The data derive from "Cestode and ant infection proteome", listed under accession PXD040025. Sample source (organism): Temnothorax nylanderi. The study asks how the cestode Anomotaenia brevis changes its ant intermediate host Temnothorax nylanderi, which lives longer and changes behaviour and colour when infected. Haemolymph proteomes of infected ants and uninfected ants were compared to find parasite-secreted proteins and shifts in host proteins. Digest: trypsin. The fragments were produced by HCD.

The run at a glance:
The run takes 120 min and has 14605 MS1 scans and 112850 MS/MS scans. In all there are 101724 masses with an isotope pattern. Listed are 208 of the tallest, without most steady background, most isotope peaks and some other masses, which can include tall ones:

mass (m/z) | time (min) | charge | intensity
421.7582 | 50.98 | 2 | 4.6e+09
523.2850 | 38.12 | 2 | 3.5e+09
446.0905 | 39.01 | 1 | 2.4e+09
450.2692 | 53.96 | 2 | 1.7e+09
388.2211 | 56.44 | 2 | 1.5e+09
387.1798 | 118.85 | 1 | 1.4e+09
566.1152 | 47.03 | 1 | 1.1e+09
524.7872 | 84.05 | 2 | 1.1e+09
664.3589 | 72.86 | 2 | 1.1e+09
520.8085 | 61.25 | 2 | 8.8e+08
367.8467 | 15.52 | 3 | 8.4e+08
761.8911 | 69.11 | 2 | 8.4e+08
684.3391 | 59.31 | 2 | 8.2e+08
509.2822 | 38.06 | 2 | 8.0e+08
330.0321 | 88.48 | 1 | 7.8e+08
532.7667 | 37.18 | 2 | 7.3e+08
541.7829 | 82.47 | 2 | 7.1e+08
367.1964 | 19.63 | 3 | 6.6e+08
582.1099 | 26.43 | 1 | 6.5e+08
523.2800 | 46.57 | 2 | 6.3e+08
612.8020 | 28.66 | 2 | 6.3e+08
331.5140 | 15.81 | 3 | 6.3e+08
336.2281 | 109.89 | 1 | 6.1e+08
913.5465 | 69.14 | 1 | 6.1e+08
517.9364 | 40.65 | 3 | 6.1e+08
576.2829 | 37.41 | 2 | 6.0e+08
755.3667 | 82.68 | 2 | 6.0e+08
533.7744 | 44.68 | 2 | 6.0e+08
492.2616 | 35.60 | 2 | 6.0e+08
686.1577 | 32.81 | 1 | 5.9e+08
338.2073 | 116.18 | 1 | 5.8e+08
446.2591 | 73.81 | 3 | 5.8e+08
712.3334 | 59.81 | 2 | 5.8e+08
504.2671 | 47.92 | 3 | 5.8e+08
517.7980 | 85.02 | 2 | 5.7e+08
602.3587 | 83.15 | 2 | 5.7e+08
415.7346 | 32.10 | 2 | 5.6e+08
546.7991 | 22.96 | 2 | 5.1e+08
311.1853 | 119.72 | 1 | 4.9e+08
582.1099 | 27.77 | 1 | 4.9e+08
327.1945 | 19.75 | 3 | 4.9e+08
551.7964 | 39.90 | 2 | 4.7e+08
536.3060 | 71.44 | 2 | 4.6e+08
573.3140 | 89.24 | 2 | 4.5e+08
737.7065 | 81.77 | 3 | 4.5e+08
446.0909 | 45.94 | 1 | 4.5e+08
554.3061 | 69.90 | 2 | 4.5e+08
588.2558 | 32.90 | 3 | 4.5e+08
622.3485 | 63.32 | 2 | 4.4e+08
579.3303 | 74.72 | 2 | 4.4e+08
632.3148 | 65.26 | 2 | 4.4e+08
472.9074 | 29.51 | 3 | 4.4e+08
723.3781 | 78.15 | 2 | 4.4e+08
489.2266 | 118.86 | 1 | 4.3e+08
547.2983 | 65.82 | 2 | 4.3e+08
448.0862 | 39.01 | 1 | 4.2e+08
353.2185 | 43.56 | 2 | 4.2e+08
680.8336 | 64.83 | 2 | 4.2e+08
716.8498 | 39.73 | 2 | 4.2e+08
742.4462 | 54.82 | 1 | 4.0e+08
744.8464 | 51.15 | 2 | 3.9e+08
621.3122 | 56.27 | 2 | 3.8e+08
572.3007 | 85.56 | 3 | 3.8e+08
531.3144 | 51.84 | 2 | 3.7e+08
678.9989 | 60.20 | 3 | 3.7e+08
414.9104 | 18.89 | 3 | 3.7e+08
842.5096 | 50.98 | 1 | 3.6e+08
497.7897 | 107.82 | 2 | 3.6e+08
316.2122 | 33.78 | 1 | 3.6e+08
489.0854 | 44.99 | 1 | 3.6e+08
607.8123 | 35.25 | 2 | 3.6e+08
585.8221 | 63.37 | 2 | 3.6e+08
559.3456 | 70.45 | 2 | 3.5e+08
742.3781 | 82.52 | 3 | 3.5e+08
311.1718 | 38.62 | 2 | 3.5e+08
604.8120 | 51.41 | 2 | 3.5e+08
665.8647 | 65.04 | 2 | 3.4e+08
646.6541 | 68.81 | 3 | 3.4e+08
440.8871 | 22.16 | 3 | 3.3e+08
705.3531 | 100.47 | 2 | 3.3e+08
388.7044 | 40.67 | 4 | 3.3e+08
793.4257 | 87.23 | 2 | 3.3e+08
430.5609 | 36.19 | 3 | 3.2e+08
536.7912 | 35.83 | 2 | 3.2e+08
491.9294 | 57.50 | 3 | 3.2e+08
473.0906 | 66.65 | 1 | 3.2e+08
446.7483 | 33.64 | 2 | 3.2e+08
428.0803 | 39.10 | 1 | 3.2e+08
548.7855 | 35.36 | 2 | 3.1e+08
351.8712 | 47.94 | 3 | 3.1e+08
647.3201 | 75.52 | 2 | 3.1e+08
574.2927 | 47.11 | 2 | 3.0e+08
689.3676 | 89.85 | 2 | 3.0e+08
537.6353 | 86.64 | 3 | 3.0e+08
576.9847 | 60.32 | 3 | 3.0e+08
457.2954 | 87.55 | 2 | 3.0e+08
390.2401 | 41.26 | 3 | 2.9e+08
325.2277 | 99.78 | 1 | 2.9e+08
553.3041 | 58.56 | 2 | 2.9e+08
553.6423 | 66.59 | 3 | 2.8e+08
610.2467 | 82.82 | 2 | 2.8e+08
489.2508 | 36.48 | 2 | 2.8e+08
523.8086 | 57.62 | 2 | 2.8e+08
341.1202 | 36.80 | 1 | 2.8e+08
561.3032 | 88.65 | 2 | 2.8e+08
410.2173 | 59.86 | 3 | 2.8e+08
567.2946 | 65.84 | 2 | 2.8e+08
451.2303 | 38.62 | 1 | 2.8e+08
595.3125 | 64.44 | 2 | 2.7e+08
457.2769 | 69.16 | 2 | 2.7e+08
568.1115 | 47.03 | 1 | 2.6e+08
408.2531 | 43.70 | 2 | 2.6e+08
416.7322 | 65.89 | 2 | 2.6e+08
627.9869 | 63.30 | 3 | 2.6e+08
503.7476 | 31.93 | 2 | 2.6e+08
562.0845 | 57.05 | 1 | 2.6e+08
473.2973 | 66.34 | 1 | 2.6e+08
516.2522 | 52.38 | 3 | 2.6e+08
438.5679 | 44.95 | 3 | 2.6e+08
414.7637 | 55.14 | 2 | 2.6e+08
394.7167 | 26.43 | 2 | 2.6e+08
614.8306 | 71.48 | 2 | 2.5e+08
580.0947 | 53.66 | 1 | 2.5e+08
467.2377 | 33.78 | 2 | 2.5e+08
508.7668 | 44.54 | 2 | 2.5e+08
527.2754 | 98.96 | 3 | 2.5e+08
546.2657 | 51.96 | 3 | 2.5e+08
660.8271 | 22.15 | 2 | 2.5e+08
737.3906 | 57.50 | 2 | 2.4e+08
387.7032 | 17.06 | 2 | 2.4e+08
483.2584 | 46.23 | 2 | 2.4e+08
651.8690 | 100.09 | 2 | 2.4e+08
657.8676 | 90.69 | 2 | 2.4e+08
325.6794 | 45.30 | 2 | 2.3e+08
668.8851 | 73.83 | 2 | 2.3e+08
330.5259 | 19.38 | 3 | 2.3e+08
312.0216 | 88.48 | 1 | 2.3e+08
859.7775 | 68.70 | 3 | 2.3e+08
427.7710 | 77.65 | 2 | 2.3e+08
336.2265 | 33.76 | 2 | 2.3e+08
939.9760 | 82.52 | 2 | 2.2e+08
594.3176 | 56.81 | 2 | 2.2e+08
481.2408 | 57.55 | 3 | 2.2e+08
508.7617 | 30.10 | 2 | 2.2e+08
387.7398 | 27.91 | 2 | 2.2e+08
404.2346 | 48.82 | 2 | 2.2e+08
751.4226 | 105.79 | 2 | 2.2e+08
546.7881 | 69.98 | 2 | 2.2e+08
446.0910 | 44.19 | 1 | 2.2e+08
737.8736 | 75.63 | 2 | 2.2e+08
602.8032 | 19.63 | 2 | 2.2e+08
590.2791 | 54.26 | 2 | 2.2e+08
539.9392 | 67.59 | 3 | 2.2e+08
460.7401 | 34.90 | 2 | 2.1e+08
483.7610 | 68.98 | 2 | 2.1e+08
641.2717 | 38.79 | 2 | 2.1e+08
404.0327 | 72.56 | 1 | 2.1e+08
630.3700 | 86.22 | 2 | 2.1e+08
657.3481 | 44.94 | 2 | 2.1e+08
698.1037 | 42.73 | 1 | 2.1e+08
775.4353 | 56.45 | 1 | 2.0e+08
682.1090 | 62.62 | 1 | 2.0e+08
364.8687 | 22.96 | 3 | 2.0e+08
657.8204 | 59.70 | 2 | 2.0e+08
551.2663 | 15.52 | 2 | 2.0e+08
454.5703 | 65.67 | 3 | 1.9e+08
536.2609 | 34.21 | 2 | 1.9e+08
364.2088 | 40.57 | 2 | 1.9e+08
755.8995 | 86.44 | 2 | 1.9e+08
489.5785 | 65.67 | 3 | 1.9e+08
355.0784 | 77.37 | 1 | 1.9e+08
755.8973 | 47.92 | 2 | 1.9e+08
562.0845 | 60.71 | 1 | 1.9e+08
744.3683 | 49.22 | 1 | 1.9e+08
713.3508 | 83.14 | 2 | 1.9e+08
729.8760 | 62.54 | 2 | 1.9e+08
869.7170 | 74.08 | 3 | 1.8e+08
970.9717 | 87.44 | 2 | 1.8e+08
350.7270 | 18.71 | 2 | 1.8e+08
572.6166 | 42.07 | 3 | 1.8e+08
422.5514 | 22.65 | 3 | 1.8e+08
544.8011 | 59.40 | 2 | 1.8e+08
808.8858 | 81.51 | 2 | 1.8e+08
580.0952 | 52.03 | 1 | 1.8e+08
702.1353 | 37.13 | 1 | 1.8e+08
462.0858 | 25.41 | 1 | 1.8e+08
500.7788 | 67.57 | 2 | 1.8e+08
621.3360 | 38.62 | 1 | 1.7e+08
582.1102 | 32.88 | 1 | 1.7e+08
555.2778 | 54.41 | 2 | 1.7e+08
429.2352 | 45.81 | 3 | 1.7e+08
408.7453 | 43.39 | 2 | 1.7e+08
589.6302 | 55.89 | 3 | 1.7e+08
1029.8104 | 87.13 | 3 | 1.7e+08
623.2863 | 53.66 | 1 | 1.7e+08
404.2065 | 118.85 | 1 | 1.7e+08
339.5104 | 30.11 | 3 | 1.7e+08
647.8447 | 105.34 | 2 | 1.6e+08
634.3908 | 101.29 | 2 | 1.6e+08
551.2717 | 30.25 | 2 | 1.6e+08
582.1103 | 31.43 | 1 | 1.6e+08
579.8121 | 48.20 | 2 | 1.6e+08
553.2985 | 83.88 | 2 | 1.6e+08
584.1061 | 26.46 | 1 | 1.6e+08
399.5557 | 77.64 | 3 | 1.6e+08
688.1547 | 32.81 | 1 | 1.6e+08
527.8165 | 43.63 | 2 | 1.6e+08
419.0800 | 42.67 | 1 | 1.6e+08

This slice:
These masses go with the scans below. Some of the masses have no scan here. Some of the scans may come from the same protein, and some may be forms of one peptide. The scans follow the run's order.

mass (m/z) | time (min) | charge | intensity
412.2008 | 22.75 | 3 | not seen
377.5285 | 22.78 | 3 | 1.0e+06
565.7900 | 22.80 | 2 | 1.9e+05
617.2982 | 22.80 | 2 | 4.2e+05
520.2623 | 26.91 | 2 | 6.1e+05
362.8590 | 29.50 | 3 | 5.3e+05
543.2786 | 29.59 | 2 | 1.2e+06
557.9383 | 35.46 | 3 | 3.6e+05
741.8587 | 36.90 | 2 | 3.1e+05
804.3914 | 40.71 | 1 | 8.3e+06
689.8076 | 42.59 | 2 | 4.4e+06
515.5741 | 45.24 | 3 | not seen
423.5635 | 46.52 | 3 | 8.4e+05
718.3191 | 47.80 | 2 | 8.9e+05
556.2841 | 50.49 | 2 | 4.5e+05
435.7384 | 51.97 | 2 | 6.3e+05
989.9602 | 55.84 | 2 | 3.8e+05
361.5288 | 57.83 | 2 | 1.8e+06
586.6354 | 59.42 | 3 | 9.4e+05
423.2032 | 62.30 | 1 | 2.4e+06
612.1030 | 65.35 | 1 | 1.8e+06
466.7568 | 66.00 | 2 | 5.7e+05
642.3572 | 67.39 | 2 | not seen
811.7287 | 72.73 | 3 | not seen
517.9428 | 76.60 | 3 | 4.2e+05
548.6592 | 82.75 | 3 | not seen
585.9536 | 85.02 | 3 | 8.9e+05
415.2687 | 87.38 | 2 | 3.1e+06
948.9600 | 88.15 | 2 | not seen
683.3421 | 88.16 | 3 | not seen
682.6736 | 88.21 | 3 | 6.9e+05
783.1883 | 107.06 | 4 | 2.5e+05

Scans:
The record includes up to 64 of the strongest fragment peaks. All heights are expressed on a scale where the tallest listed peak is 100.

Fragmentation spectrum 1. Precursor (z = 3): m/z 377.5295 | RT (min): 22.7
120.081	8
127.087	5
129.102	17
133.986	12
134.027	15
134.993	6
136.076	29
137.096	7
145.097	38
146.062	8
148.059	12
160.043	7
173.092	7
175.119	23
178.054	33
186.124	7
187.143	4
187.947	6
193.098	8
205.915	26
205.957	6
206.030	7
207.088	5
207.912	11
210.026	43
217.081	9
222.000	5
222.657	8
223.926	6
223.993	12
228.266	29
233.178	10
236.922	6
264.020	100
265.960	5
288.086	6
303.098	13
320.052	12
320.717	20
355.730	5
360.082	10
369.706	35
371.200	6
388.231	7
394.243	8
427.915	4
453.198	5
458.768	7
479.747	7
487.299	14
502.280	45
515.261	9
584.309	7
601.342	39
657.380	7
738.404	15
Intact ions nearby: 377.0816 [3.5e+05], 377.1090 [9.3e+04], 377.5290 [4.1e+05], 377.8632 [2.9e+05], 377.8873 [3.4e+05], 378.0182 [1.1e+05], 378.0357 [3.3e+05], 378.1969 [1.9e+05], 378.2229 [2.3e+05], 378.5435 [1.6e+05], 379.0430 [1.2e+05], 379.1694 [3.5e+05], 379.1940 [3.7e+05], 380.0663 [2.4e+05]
Peptide: TAGYHNVNVR
Posterior probability: 0.99
Close rivals: none found
Ion assignments:
Imm-Y 136.076
a2 145.097
b2 173.092
y1 175.119
y6(2+) 369.706
y3-17 371.200
y3 388.231
y8(2+) 479.747
y4 487.299
y9(2+) 515.261
y5 601.342
y6 738.404

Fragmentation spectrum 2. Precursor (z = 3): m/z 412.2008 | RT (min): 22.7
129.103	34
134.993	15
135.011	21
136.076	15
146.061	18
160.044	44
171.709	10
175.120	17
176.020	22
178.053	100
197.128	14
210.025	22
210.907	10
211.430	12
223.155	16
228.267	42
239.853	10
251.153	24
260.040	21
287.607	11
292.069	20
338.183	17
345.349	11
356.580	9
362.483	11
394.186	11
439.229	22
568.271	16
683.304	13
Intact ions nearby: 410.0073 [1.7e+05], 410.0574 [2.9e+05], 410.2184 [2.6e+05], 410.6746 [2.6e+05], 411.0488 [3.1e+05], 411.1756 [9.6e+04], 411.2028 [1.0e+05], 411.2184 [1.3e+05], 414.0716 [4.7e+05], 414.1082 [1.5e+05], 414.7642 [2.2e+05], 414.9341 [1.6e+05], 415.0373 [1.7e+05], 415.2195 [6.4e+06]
Peptide: HITAQDETYR selected as M+1
Posterior probability: 0.99
Close rivals: none found
Ion assignments:
Imm-Y 136.076
y1 175.120
a2 223.155
b2 251.153
y2 338.183
y3 439.229
y4 568.271
y5 683.304

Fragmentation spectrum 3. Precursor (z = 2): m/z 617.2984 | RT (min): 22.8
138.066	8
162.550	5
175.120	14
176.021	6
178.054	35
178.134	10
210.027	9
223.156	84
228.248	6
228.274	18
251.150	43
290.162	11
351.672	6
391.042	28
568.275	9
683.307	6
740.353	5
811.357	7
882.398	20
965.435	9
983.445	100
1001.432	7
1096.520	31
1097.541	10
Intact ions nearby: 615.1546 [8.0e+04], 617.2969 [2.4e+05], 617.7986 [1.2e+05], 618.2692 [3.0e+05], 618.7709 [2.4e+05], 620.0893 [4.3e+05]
Peptide: HITAQDETYR
Posterior probability: 0.99
Close rivals: none found
Ion assignments:
y1 175.120
a2 223.156
b2 251.150
y4 568.275
y5 683.307
y6 811.357
y7 882.398
y8-18 965.435
y8 983.445
y9 1096.520

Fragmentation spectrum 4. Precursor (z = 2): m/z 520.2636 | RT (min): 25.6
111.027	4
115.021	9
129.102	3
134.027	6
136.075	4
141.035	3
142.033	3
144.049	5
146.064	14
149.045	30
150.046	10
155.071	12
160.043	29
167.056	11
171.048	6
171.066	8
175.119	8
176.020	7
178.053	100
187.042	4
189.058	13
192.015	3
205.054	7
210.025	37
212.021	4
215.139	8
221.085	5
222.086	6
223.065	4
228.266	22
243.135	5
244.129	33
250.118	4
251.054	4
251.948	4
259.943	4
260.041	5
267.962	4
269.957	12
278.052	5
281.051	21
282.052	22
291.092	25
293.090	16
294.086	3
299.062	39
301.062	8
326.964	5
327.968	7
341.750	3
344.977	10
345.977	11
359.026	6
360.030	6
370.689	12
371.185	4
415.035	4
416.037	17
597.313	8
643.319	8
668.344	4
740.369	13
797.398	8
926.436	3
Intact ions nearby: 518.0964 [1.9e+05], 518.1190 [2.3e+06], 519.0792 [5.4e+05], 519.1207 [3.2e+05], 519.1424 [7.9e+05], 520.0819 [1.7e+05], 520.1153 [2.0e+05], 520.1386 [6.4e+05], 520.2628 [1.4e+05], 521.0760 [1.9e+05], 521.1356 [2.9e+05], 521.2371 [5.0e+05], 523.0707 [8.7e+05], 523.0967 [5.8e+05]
Peptide: LEEAGDLHR
Posterior probability: 0.90
Close rivals: none found
Ion assignments:
y1 175.119
a2 215.139
b2 243.135
y5 597.313
y6 668.344
y7 797.398
y8 926.436

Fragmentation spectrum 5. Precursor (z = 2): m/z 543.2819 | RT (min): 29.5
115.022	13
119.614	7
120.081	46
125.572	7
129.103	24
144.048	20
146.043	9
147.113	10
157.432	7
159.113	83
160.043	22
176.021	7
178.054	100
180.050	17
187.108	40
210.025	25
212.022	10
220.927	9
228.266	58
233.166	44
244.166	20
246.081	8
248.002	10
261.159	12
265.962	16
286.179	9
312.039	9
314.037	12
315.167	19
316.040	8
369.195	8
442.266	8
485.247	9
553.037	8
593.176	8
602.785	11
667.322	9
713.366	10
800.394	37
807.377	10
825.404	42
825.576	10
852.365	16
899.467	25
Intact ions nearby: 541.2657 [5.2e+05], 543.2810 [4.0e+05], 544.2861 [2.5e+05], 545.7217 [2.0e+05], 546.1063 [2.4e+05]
Peptide: SVVSDISHNK
Posterior probability: 0.99
Close rivals: none found
Ion assignments:
y1-18 129.103
y1 147.113
a2 159.113
b2 187.108
y2 261.159
b3 286.179
y4 485.247
y6 713.366
y7 800.394
b8 825.404
y8 899.467

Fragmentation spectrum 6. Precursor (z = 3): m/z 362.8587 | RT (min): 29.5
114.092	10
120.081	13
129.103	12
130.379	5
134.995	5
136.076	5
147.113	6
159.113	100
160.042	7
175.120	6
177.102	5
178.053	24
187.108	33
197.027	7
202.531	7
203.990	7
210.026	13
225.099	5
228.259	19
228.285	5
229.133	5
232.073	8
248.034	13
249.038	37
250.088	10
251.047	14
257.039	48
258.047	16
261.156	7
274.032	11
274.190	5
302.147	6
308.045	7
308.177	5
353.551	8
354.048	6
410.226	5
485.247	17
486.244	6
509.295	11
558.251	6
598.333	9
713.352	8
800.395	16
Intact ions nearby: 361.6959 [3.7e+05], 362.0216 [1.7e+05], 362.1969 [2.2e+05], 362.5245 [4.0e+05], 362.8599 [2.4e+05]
Peptide: SVVSDISHNK selected as M+1
Posterior probability: 0.99
Close rivals: none found
Ion assignments:
y1-18 129.103
y1 147.113
a2 159.113
b2 187.108
y2 261.156
y4 485.247
y5 598.333
y6 713.352
y7 800.395

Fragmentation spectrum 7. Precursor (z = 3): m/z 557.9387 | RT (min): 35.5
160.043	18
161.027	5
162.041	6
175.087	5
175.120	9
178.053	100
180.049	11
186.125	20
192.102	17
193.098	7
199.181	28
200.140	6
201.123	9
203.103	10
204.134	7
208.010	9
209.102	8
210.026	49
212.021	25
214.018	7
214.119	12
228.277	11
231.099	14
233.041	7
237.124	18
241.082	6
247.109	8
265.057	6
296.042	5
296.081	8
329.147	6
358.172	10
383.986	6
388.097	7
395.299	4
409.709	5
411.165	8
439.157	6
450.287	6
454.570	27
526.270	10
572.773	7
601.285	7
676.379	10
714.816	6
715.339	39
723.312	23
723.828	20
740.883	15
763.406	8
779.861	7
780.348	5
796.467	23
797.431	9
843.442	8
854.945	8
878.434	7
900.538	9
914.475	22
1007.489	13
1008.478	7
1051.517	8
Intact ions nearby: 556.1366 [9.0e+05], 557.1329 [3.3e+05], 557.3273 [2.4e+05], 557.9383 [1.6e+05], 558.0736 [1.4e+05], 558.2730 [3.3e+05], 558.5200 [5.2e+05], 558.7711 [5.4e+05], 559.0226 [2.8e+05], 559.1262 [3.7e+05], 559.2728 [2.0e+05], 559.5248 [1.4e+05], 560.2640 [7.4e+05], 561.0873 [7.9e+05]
Peptide: LIDEGHEDSPEFRK
Posterior probability: 0.99
Close rivals: none found
Ion assignments:
a2 199.181
y3 450.287
y9(2+) 572.773
y10(2+) 601.285
y5 676.379
y12-17(2+) 714.816
y12(2+) 723.312
y6 763.406
y13(2+) 779.861
y7 878.434
y8 1007.489

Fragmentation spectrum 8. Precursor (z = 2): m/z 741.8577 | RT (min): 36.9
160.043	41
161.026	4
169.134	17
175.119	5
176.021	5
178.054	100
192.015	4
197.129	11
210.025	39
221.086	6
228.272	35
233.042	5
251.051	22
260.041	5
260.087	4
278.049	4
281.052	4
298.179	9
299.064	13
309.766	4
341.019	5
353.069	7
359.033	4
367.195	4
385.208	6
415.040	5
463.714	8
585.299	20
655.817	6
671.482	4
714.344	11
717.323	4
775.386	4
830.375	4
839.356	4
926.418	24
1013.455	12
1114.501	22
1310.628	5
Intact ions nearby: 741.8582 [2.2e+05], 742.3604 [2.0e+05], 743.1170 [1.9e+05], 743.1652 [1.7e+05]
Peptide: ATPVTSPDEPPSER
Posterior probability: 0.99
Close rivals: none found
Ion assignments:
y1 175.119
internal PVTS 385.208
y8(2+) 463.714
y5 585.299
y12(2+) 655.817
y6 714.344
y8 926.418
y9 1013.455
y10 1114.501
y12 1310.628

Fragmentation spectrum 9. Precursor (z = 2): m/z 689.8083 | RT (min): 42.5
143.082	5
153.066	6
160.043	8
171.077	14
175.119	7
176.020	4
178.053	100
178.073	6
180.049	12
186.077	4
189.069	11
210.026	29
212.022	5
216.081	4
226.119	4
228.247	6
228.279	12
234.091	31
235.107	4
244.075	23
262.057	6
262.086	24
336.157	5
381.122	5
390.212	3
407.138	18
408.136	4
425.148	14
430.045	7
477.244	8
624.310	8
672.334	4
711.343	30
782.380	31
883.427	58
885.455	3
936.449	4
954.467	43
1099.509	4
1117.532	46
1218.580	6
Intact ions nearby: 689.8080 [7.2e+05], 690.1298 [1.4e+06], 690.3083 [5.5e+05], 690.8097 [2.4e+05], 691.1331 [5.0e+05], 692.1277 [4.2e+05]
Peptide: C[Carbamidomethyl]TYATASFSSQR
Posterior probability: 0.99
Close rivals: none found
Ion assignments:
y1 175.119
a2 234.091
internal YA 235.107
b2-18 244.075
b2 262.086
internal TYA 336.157
y3 390.212
b3-18 407.138
b3 425.148
y4 477.244
y5 624.310
y6 711.343
y7 782.380
y8 883.427
y9-18 936.449
y9 954.467
y10-18 1099.509
y10 1117.532
y11 1218.580

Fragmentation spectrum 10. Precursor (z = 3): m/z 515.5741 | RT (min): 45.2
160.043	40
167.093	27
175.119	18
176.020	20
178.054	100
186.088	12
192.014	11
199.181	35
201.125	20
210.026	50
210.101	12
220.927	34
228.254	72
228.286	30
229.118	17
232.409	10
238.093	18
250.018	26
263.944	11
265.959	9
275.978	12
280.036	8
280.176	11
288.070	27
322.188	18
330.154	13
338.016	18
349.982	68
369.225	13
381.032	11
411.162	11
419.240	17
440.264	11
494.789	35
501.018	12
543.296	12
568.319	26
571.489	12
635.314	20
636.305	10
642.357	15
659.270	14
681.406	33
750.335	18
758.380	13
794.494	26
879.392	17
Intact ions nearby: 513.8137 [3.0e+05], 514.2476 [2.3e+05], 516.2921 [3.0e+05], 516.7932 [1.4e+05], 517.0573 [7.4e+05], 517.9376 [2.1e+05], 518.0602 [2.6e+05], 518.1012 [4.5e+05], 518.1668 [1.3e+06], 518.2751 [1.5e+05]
Peptide: LIDEGHEDSPEFR selected as M+1
Posterior probability: 0.90
Close rivals: none found
Ion assignments:
y1 175.119
a2 199.181
y2 322.188
y5 635.314
y11(2+) 659.270
y6 750.335
y7 879.392

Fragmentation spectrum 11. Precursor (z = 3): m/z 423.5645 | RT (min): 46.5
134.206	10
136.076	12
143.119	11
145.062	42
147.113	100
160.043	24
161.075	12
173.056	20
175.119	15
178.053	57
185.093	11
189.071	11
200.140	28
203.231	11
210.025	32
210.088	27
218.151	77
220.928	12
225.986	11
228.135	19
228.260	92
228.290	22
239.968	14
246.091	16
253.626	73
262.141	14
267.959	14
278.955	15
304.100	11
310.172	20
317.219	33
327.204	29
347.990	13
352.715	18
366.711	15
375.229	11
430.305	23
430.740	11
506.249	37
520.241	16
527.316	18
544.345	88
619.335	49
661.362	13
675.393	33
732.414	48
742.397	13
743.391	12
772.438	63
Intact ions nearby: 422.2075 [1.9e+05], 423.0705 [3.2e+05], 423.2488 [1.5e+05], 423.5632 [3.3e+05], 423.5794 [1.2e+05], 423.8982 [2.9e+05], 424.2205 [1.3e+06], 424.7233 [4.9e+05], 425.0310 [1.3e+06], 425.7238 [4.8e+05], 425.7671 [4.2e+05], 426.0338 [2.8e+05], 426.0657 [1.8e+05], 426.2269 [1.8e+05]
Peptide: HRPDLIQFDK
Posterior probability: 0.99
Close rivals: none found
Ion assignments:
y1 147.113
b4(2+) 253.626
y2 262.141
b5(2+) 310.172
b6(2+) 366.711
b7(2+) 430.740
b4 506.249
y4-17 520.241
b5 619.335
b6 732.414

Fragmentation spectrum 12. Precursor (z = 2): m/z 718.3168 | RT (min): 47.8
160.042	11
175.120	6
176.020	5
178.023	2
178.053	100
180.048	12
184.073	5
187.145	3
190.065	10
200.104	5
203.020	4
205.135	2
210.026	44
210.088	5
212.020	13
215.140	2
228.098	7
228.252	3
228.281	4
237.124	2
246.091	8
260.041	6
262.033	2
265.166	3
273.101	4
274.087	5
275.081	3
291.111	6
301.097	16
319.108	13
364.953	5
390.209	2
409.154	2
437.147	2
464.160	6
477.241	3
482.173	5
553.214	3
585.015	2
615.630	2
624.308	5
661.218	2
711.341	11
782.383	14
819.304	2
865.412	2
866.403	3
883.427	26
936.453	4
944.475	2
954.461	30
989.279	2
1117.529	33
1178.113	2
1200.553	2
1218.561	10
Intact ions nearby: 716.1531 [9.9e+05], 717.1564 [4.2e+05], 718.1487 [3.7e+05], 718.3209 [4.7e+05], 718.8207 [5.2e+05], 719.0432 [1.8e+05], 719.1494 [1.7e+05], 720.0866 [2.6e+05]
Against scan 9, the neutral mass is about 57.02 Da heavier. The peaks in common include scan 9's y4, y5, y6, y7, y8, y9, y10 and y11. Shifted by that mass: scan 9's b2 to 319.108, b3 to 482.173.
Peptide: [Carbamidomethyl]-C[Carbamidomethyl]TYATASFSSQR
Posterior probability: 0.90
Close rivals: none found
Ion assignments:
y1 175.120
a1 190.065
a2 291.111
b2-18 301.097
b2 319.108
y3 390.209
b3-18 464.160
y4 477.241
b3 482.173
b4 553.214
y5 624.308
y6 711.341
y7 782.383
y8-18 865.412
y8-17 866.403
y8 883.427
y9-18 936.453
y9 954.461
y10 1117.529
y11-18 1200.553
y11 1218.561

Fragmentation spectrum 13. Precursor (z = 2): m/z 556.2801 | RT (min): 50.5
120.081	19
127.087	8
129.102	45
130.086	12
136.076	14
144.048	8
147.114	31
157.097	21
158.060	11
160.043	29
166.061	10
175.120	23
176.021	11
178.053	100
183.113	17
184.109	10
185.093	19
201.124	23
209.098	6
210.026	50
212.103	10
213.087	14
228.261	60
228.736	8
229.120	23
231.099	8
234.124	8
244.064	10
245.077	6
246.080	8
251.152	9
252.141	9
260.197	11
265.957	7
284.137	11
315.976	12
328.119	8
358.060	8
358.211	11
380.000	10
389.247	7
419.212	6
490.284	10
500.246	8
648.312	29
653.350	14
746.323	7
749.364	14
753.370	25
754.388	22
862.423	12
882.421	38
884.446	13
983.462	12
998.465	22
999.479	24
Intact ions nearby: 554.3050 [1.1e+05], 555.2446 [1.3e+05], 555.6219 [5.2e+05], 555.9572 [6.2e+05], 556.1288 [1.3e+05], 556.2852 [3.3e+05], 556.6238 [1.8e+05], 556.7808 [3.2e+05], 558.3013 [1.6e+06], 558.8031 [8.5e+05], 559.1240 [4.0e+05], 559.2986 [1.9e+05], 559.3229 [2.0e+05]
Peptide: LDETYTELK
Posterior probability: 0.99
Close rivals: none found
Ion assignments:
y1-18 129.102
y1-17 130.086
Imm-Y 136.076
y1 147.114
a2 201.124
b2 229.120
y2 260.197
y3 389.247
y4 490.284
y5 653.350
y6 754.388
y8 998.465

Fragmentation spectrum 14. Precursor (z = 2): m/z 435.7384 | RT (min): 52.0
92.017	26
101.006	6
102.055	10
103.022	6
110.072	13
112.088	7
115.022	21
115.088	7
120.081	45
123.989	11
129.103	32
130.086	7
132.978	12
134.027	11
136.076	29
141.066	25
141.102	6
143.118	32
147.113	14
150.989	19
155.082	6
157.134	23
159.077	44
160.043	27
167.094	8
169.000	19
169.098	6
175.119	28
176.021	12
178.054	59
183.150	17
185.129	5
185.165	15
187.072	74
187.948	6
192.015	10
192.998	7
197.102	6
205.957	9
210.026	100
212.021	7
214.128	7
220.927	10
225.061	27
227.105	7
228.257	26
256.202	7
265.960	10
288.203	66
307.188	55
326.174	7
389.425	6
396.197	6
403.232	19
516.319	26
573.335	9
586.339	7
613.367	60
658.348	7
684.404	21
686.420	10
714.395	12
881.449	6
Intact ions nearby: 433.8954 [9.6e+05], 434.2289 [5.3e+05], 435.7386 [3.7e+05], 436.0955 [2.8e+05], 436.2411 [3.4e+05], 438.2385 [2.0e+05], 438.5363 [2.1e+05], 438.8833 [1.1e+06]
Peptide: GEAPLDLR
Posterior probability: 0.99
Close rivals: none found
Ion assignments:
Imm-E 102.055
Imm-R-17 112.088
a2 159.077
y1 175.119
b2 187.072
y2 288.203
y5(2+) 307.188
internal PLD 326.174
y3 403.232
y4 516.319
y5 613.367
y6 684.404

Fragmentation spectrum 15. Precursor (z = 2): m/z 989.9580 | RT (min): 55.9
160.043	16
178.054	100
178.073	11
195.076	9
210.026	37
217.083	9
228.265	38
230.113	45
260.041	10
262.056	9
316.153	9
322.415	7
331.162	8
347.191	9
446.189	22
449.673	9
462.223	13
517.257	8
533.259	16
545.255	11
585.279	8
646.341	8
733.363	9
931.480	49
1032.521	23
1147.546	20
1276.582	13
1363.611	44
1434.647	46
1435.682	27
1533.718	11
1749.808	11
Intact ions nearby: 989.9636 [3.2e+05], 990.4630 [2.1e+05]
Peptide: TQTDVASEDTPTSLADAEK
Posterior probability: 0.99
Close rivals: none found
Ion assignments:
internal TD 217.083
b2 230.113
internal TDV 316.153
b3 331.162
y3 347.191
b4 446.189
y4 462.223
y5 533.259
b5 545.255
y6 646.341
y7 733.363
y9 931.480
y10 1032.521
y11 1147.546
y12 1276.582
y13 1363.611
y14 1434.647
y15 1533.718
y17 1749.808

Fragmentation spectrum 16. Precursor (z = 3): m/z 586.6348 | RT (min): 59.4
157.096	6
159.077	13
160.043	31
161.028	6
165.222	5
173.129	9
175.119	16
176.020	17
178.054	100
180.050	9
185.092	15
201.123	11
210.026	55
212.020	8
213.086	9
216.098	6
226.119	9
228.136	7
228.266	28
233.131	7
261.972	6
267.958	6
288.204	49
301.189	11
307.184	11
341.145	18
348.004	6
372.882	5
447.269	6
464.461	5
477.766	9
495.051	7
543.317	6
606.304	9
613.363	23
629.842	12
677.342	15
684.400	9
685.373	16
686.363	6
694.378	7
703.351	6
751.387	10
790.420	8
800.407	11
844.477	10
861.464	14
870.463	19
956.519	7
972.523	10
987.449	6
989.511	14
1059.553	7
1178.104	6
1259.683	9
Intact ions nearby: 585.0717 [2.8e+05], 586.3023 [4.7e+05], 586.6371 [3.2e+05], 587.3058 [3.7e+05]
Peptide: ASPDQPYKGEAPLDLR selected as M+1
Posterior probability: 0.99
Close rivals: none found
Ion assignments:
b2 159.077
y1 175.119
a3 228.136
y2 288.204
y5(2+) 307.184
internal PDQ 341.145
y5 613.363
y11(2+) 629.842
y6 684.400
y13(2+) 751.387
y8 870.463

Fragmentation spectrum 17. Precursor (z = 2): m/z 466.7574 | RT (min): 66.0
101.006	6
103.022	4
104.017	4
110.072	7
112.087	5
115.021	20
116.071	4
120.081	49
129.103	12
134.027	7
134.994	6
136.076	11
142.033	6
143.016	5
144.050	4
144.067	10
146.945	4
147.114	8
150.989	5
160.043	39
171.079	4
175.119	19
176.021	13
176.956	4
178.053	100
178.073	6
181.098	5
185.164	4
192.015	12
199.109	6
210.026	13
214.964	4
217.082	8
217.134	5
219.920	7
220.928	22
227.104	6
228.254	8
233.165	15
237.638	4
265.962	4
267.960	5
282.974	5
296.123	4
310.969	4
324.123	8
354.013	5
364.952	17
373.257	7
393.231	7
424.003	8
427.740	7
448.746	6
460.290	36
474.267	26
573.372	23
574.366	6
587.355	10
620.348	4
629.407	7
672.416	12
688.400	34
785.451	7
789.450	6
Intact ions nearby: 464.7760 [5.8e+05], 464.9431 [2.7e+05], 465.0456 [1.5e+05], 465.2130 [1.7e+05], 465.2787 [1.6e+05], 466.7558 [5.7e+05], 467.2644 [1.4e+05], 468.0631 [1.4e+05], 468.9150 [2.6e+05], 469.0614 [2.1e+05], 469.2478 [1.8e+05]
Peptide: [Acetyl]-TTDISVVR
Posterior probability: 0.99
Close rivals: none found
Ion assignments:
Imm-R-17 112.087
a1 116.071
b1 144.067
y1 175.119
b2-18 227.104
y3 373.257
y4 460.290
y5 573.372
y6 688.400
y7 789.450

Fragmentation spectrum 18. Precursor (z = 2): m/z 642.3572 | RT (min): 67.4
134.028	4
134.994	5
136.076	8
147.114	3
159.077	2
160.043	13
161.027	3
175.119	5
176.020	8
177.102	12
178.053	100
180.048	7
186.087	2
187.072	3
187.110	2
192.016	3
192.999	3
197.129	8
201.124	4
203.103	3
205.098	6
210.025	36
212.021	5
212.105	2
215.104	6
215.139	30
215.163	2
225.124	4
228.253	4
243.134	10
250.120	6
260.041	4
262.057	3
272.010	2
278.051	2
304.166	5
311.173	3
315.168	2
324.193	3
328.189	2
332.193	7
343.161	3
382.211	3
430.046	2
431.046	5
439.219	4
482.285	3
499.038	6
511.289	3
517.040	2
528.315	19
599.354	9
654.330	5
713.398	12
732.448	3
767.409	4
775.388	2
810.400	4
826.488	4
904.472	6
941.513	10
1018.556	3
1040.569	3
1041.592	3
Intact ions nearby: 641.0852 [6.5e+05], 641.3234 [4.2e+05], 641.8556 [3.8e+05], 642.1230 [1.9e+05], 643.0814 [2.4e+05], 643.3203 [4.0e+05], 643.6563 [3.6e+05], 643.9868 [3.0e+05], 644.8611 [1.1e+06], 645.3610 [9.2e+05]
Peptide: EIVDLNAPVNAK selected as M+1
Posterior probability: 0.99
Close rivals: none found
Ion assignments:
y1 147.114
y2-17 201.124
a2 215.139
b2-18 225.124
b2 243.134
internal PVN 311.173
y3-17 315.168
b3-18 324.193
internal IVD 328.189
y3 332.193
internal DLN 343.161
internal NAPV 382.211
b4-18 439.219
y5-17 511.289
y5 528.315
y6 599.354
y7 713.398
y8 826.488
y9 941.513
y10 1040.569

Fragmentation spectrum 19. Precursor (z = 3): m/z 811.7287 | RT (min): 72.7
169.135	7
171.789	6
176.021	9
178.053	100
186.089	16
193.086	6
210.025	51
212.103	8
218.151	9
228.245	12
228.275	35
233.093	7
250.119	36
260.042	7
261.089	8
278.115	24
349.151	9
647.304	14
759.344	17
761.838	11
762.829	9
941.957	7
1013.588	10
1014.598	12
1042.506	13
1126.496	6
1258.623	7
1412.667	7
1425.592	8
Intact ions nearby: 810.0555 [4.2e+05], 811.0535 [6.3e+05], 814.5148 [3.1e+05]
Peptide: NYATTIDQLHQQASTLGEQDAK selected as M+1
Posterior probability: 0.60
Close rivals: none found
Ion assignments:
y2 218.151
a2 250.119
b2-17 261.089
b2 278.115
b3 349.151
y6 647.304
y19(2+) 1042.506
y13 1412.667

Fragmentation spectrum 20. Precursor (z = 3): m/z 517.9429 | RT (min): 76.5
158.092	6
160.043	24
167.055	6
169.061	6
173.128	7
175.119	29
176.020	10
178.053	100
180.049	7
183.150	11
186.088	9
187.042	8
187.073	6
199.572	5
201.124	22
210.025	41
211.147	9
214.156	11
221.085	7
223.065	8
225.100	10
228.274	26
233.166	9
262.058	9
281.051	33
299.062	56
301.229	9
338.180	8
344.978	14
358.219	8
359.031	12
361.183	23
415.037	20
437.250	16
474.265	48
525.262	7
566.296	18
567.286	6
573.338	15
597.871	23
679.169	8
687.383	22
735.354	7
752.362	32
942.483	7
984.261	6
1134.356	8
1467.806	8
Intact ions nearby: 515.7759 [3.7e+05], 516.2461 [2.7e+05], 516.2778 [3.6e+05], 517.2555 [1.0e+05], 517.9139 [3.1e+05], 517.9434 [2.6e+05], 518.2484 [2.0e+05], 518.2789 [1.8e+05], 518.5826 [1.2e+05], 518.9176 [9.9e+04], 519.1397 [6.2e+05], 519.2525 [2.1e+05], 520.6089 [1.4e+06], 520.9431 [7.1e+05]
Peptide: HSLVEADINVLGER
Posterior probability: 0.99
Close rivals: none found
Ion assignments:
y1-17 158.092
y1 175.119
b2 225.100
b3 338.180
y3 361.183
b4 437.250
y4 474.265
b5 566.296
y5 573.338
y6 687.383
b7 752.362

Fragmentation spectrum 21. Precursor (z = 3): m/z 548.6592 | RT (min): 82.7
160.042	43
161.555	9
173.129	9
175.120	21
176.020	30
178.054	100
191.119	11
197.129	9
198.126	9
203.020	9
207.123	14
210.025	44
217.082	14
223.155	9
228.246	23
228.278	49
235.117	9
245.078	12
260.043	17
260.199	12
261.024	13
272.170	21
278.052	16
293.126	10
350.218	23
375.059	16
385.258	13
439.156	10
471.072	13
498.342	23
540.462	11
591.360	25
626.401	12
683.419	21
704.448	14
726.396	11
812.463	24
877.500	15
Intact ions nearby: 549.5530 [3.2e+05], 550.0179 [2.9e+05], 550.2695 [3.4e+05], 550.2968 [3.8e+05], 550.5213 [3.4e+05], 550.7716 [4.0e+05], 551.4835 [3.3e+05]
Peptide: VIHIQIQEGQLLPR
Posterior probability: 0.99
Close rivals: none found
Ion assignments:
y1 175.120
y2 272.170
b3 350.218
y3 385.258
y4 498.342
b5 591.360
y5 626.401
y6 683.419
b6 704.448
y7 812.463

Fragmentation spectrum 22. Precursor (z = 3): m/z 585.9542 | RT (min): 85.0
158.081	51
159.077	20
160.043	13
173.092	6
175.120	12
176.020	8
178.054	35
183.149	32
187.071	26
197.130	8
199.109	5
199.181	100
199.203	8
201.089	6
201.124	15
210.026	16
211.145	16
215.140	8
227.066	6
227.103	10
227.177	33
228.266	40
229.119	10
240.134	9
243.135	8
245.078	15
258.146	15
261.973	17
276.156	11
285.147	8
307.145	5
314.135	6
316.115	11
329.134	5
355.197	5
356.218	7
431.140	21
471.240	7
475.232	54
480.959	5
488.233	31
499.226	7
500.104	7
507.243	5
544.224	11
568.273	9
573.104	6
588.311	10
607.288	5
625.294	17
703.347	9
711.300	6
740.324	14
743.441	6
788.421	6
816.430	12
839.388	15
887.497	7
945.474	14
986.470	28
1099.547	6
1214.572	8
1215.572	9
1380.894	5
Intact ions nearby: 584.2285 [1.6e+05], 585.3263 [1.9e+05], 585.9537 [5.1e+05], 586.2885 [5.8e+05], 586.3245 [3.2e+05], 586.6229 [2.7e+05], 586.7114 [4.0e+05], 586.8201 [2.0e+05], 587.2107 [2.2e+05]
Peptide: LLDAEDIFVDHPDEK
Posterior probability: 0.99
Close rivals: none found
Ion assignments:
a2 199.181
b2 227.177
y2-18 258.146
y2 276.156
internal DAE 316.115
internal DAED 431.140
y4 488.233
y5-18 607.288
y5 625.294
y6 740.324
y7 839.388
y8 986.470
y9 1099.547
y10 1214.572
y10 M+1 1215.572

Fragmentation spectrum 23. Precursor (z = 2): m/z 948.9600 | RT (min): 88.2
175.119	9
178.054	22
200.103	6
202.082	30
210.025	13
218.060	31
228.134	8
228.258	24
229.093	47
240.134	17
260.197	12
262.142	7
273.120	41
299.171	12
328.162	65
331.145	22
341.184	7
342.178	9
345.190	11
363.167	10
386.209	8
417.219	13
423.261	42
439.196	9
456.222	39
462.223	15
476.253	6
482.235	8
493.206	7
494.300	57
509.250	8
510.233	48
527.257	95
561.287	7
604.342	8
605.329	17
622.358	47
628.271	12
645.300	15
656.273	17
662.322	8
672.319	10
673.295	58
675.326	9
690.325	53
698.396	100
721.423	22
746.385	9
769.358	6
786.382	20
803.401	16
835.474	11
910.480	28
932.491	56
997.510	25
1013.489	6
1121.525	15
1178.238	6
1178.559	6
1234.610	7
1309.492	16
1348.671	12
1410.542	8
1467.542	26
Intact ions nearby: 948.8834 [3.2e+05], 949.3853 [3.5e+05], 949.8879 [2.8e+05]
Peptide: SNAIYNLNNAFNVAEDK
Posterior probability: 0.90
Close rivals: none found
Ion assignments:
b2 202.082
y2 262.142
b3 273.120
b4 386.209
y4 462.223
y5 561.287
b6-18 645.300
y6 675.326
y10 1121.525
y11 1234.610
y12 1348.671

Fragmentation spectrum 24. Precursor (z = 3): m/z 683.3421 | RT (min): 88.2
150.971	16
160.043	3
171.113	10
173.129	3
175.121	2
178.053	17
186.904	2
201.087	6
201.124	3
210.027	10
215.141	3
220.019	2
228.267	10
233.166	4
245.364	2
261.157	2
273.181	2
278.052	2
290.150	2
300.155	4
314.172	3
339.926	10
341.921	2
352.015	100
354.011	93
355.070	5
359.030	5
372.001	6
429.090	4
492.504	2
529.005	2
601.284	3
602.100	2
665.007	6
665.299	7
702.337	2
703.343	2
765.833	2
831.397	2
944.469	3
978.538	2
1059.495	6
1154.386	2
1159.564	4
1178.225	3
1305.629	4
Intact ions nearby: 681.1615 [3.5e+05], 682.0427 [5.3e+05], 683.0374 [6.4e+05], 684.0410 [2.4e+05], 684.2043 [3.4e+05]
Peptide: VAELAEQFVDLETTTHDK selected as M+2
Posterior probability: 0.90
Close rivals: none found
Ion assignments:
b2 171.113
b3 300.155
y6 702.337
y6 M+1 703.343
y8 944.469
y9 1059.495
y11 1305.629

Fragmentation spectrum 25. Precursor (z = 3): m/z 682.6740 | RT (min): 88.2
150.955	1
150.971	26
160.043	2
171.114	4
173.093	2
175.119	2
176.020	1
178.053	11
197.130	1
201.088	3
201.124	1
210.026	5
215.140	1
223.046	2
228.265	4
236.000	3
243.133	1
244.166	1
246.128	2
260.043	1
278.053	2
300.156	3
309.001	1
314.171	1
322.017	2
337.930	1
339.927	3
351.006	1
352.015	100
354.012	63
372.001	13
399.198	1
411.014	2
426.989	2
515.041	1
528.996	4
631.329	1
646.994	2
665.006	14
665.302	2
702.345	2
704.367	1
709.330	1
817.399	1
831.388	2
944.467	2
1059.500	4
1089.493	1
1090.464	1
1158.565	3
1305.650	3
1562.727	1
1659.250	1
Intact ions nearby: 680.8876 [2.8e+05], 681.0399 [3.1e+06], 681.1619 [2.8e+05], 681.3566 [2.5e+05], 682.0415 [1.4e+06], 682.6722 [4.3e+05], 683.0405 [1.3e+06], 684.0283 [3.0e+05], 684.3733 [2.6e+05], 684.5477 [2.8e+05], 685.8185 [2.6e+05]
Peptide: VAELAEQFVDLETTTHDK
Posterior probability: 0.90
Close rivals: none found
Ion assignments:
b2 171.114
b3 300.156
y3 399.198
y6 702.345
y14(2+) 817.399
y7 831.388
y8 944.467
y9 1059.500
y10 1158.565
y11 1305.650
y13 1562.727

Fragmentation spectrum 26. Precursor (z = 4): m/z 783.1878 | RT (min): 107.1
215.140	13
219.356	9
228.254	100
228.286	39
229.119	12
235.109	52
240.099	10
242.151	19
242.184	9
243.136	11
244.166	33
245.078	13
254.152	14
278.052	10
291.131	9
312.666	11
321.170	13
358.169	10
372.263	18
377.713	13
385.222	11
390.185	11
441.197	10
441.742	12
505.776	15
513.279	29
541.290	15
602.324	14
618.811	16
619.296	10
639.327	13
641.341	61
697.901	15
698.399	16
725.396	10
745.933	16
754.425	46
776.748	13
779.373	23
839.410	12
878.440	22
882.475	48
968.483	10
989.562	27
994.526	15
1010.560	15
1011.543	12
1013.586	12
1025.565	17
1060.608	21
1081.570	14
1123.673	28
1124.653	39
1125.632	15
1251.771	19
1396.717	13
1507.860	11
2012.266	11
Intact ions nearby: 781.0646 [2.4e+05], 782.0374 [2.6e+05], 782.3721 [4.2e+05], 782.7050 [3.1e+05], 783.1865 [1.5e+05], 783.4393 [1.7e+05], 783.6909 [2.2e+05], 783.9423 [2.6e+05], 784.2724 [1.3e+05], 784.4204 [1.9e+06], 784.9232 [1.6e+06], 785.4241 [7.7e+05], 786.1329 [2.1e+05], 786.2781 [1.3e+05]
Peptide: DRLQQLQQAADELIQQKPDLAEIIKPK
Posterior probability: 0.99
Close rivals: none found
Ion assignments:
internal EL-28 215.140
internal DL 229.119
internal LQ 242.151
internal IK 242.184
internal EL 243.136
y2 244.166
internal DE 245.078
b5(2+) 321.170
y3 372.263
b6(2+) 377.713
b3 385.222
b7(2+) 441.742
b8(2+) 505.776
b4 513.279
b9(2+) 541.290
b5 641.341
y13-17(2+) 745.933
b6 754.425
b7 882.475
y17(2+) 989.562
y19(2+) 1060.608
b9 1081.570
y10 1123.673
y20(2+) 1124.653
y11 1251.771
y13 1507.860

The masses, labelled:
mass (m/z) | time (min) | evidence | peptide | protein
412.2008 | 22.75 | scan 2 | HITAQDETYR selected as M+1 | Spectrin beta chain (A0A4S2JAQ5)
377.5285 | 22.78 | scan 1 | TAGYHNVNVR | Spectrin beta chain (A0A4S2JAQ5)
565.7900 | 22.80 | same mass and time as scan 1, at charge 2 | TAGYHNVNVR | Spectrin beta chain (A0A4S2JAQ5)
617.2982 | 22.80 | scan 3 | HITAQDETYR | Spectrin beta chain (A0A4S2JAQ5)
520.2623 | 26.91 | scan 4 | LEEAGDLHR | Spectrin beta chain (A0A4S2JAQ5)
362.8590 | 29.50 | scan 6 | SVVSDISHNK selected as M+1 | Uncharacterized protein LOC112468347 (A0A6J1RKG2)
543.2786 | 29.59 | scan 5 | SVVSDISHNK | Uncharacterized protein LOC112468347 (A0A6J1RKG2)
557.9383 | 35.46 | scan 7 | LIDEGHEDSPEFRK | Spectrin beta chain (A0A4S2JAQ5)
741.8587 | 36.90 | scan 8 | ATPVTSPDEPPSER | Spectrin beta chain (A0A4S2JAQ5)
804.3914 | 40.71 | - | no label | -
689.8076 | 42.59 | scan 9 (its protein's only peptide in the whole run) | C[Carbamidomethyl]TYATASFSSQR | Venom dipeptidyl peptidase 4-like (A0A6J1PIB6) (rests on one peptide)
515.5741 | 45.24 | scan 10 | LIDEGHEDSPEFR selected as M+1 | Spectrin beta chain (A0A4S2JAQ5)
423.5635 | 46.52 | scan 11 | HRPDLIQFDK | Spectrin beta chain (A0A4S2JAQ5)
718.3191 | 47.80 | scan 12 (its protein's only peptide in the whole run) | [Carbamidomethyl]-C[Carbamidomethyl]TYATASFSSQR | Venom dipeptidyl peptidase 4-like (A0A6J1PIB6) (rests on one peptide)
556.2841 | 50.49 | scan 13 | LDETYTELK | Uncharacterized protein LOC112468347 (A0A6J1RKG2)
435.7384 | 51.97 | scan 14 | GEAPLDLR | Spectrin beta chain (A0A4S2JAQ5)
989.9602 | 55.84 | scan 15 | TQTDVASEDTPTSLADAEK | Spectrin beta chain (A0A4S2JAQ5)
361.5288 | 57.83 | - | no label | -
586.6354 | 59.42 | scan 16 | ASPDQPYKGEAPLDLR selected as M+1 | Spectrin beta chain (A0A4S2JAQ5)
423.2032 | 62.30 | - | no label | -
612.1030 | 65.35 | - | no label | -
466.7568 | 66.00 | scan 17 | [Acetyl]-TTDISVVR | Spectrin beta chain (A0A4S2JAQ5)
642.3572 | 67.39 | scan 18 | EIVDLNAPVNAK selected as M+1 | Uncharacterized protein LOC112468347 (A0A6J1RKG2)
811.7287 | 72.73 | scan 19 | NYATTIDQLHQQASTLGEQDAK selected as M+1 (uncertain) | Spectrin beta chain (A0A4S2JAQ5), if the peptide is right
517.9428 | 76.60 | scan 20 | HSLVEADINVLGER | Spectrin beta chain (A0A4S2JAQ5)
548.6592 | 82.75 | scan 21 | VIHIQIQEGQLLPR | Uncharacterized protein LOC112468347 (A0A6J1RKG2)
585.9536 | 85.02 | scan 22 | LLDAEDIFVDHPDEK | Spectrin beta chain (A0A4S2JAQ5)
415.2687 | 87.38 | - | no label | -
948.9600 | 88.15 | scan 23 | SNAIYNLNNAFNVAEDK | Spectrin beta chain (A0A4S2JAQ5)
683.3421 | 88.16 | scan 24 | VAELAEQFVDLETTTHDK selected as M+2 | Spectrin beta chain (A0A4S2JAQ5)
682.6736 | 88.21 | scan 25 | VAELAEQFVDLETTTHDK | Spectrin beta chain (A0A4S2JAQ5)
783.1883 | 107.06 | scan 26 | DRLQQLQQAADELIQQKPDLAEIIKPK | Spectrin beta chain (A0A4S2JAQ5)

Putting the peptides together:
- Scans 1, 2, 3, 4, 7, 8, 10, 11, 14, 15, 16, 17, 20, 22, 23, 24, 25 and 26: 16 peptides of Spectrin beta chain (DBV15_11085, A0A4S2JAQ5, Temnothorax longispinosus). These scans cover residues 2-9, 183-192, 211-220, 224-240, 246-260, 566-579, 1054-1062, 1077-1095, 1293-1302, 1326-1370, 1551-1564, 2115-2128 and 2310-2325 of its 2406 residues. Scan 19 may belong here too.
- Scans 5, 6, 13, 18 and 21: 4 peptides of Uncharacterized protein LOC112468347 (LOC112468347, A0A6J1RKG2, Temnothorax curvispinosus). These scans cover residues 119-130, 263-271, 401-410 and 423-436 of its 643 residues.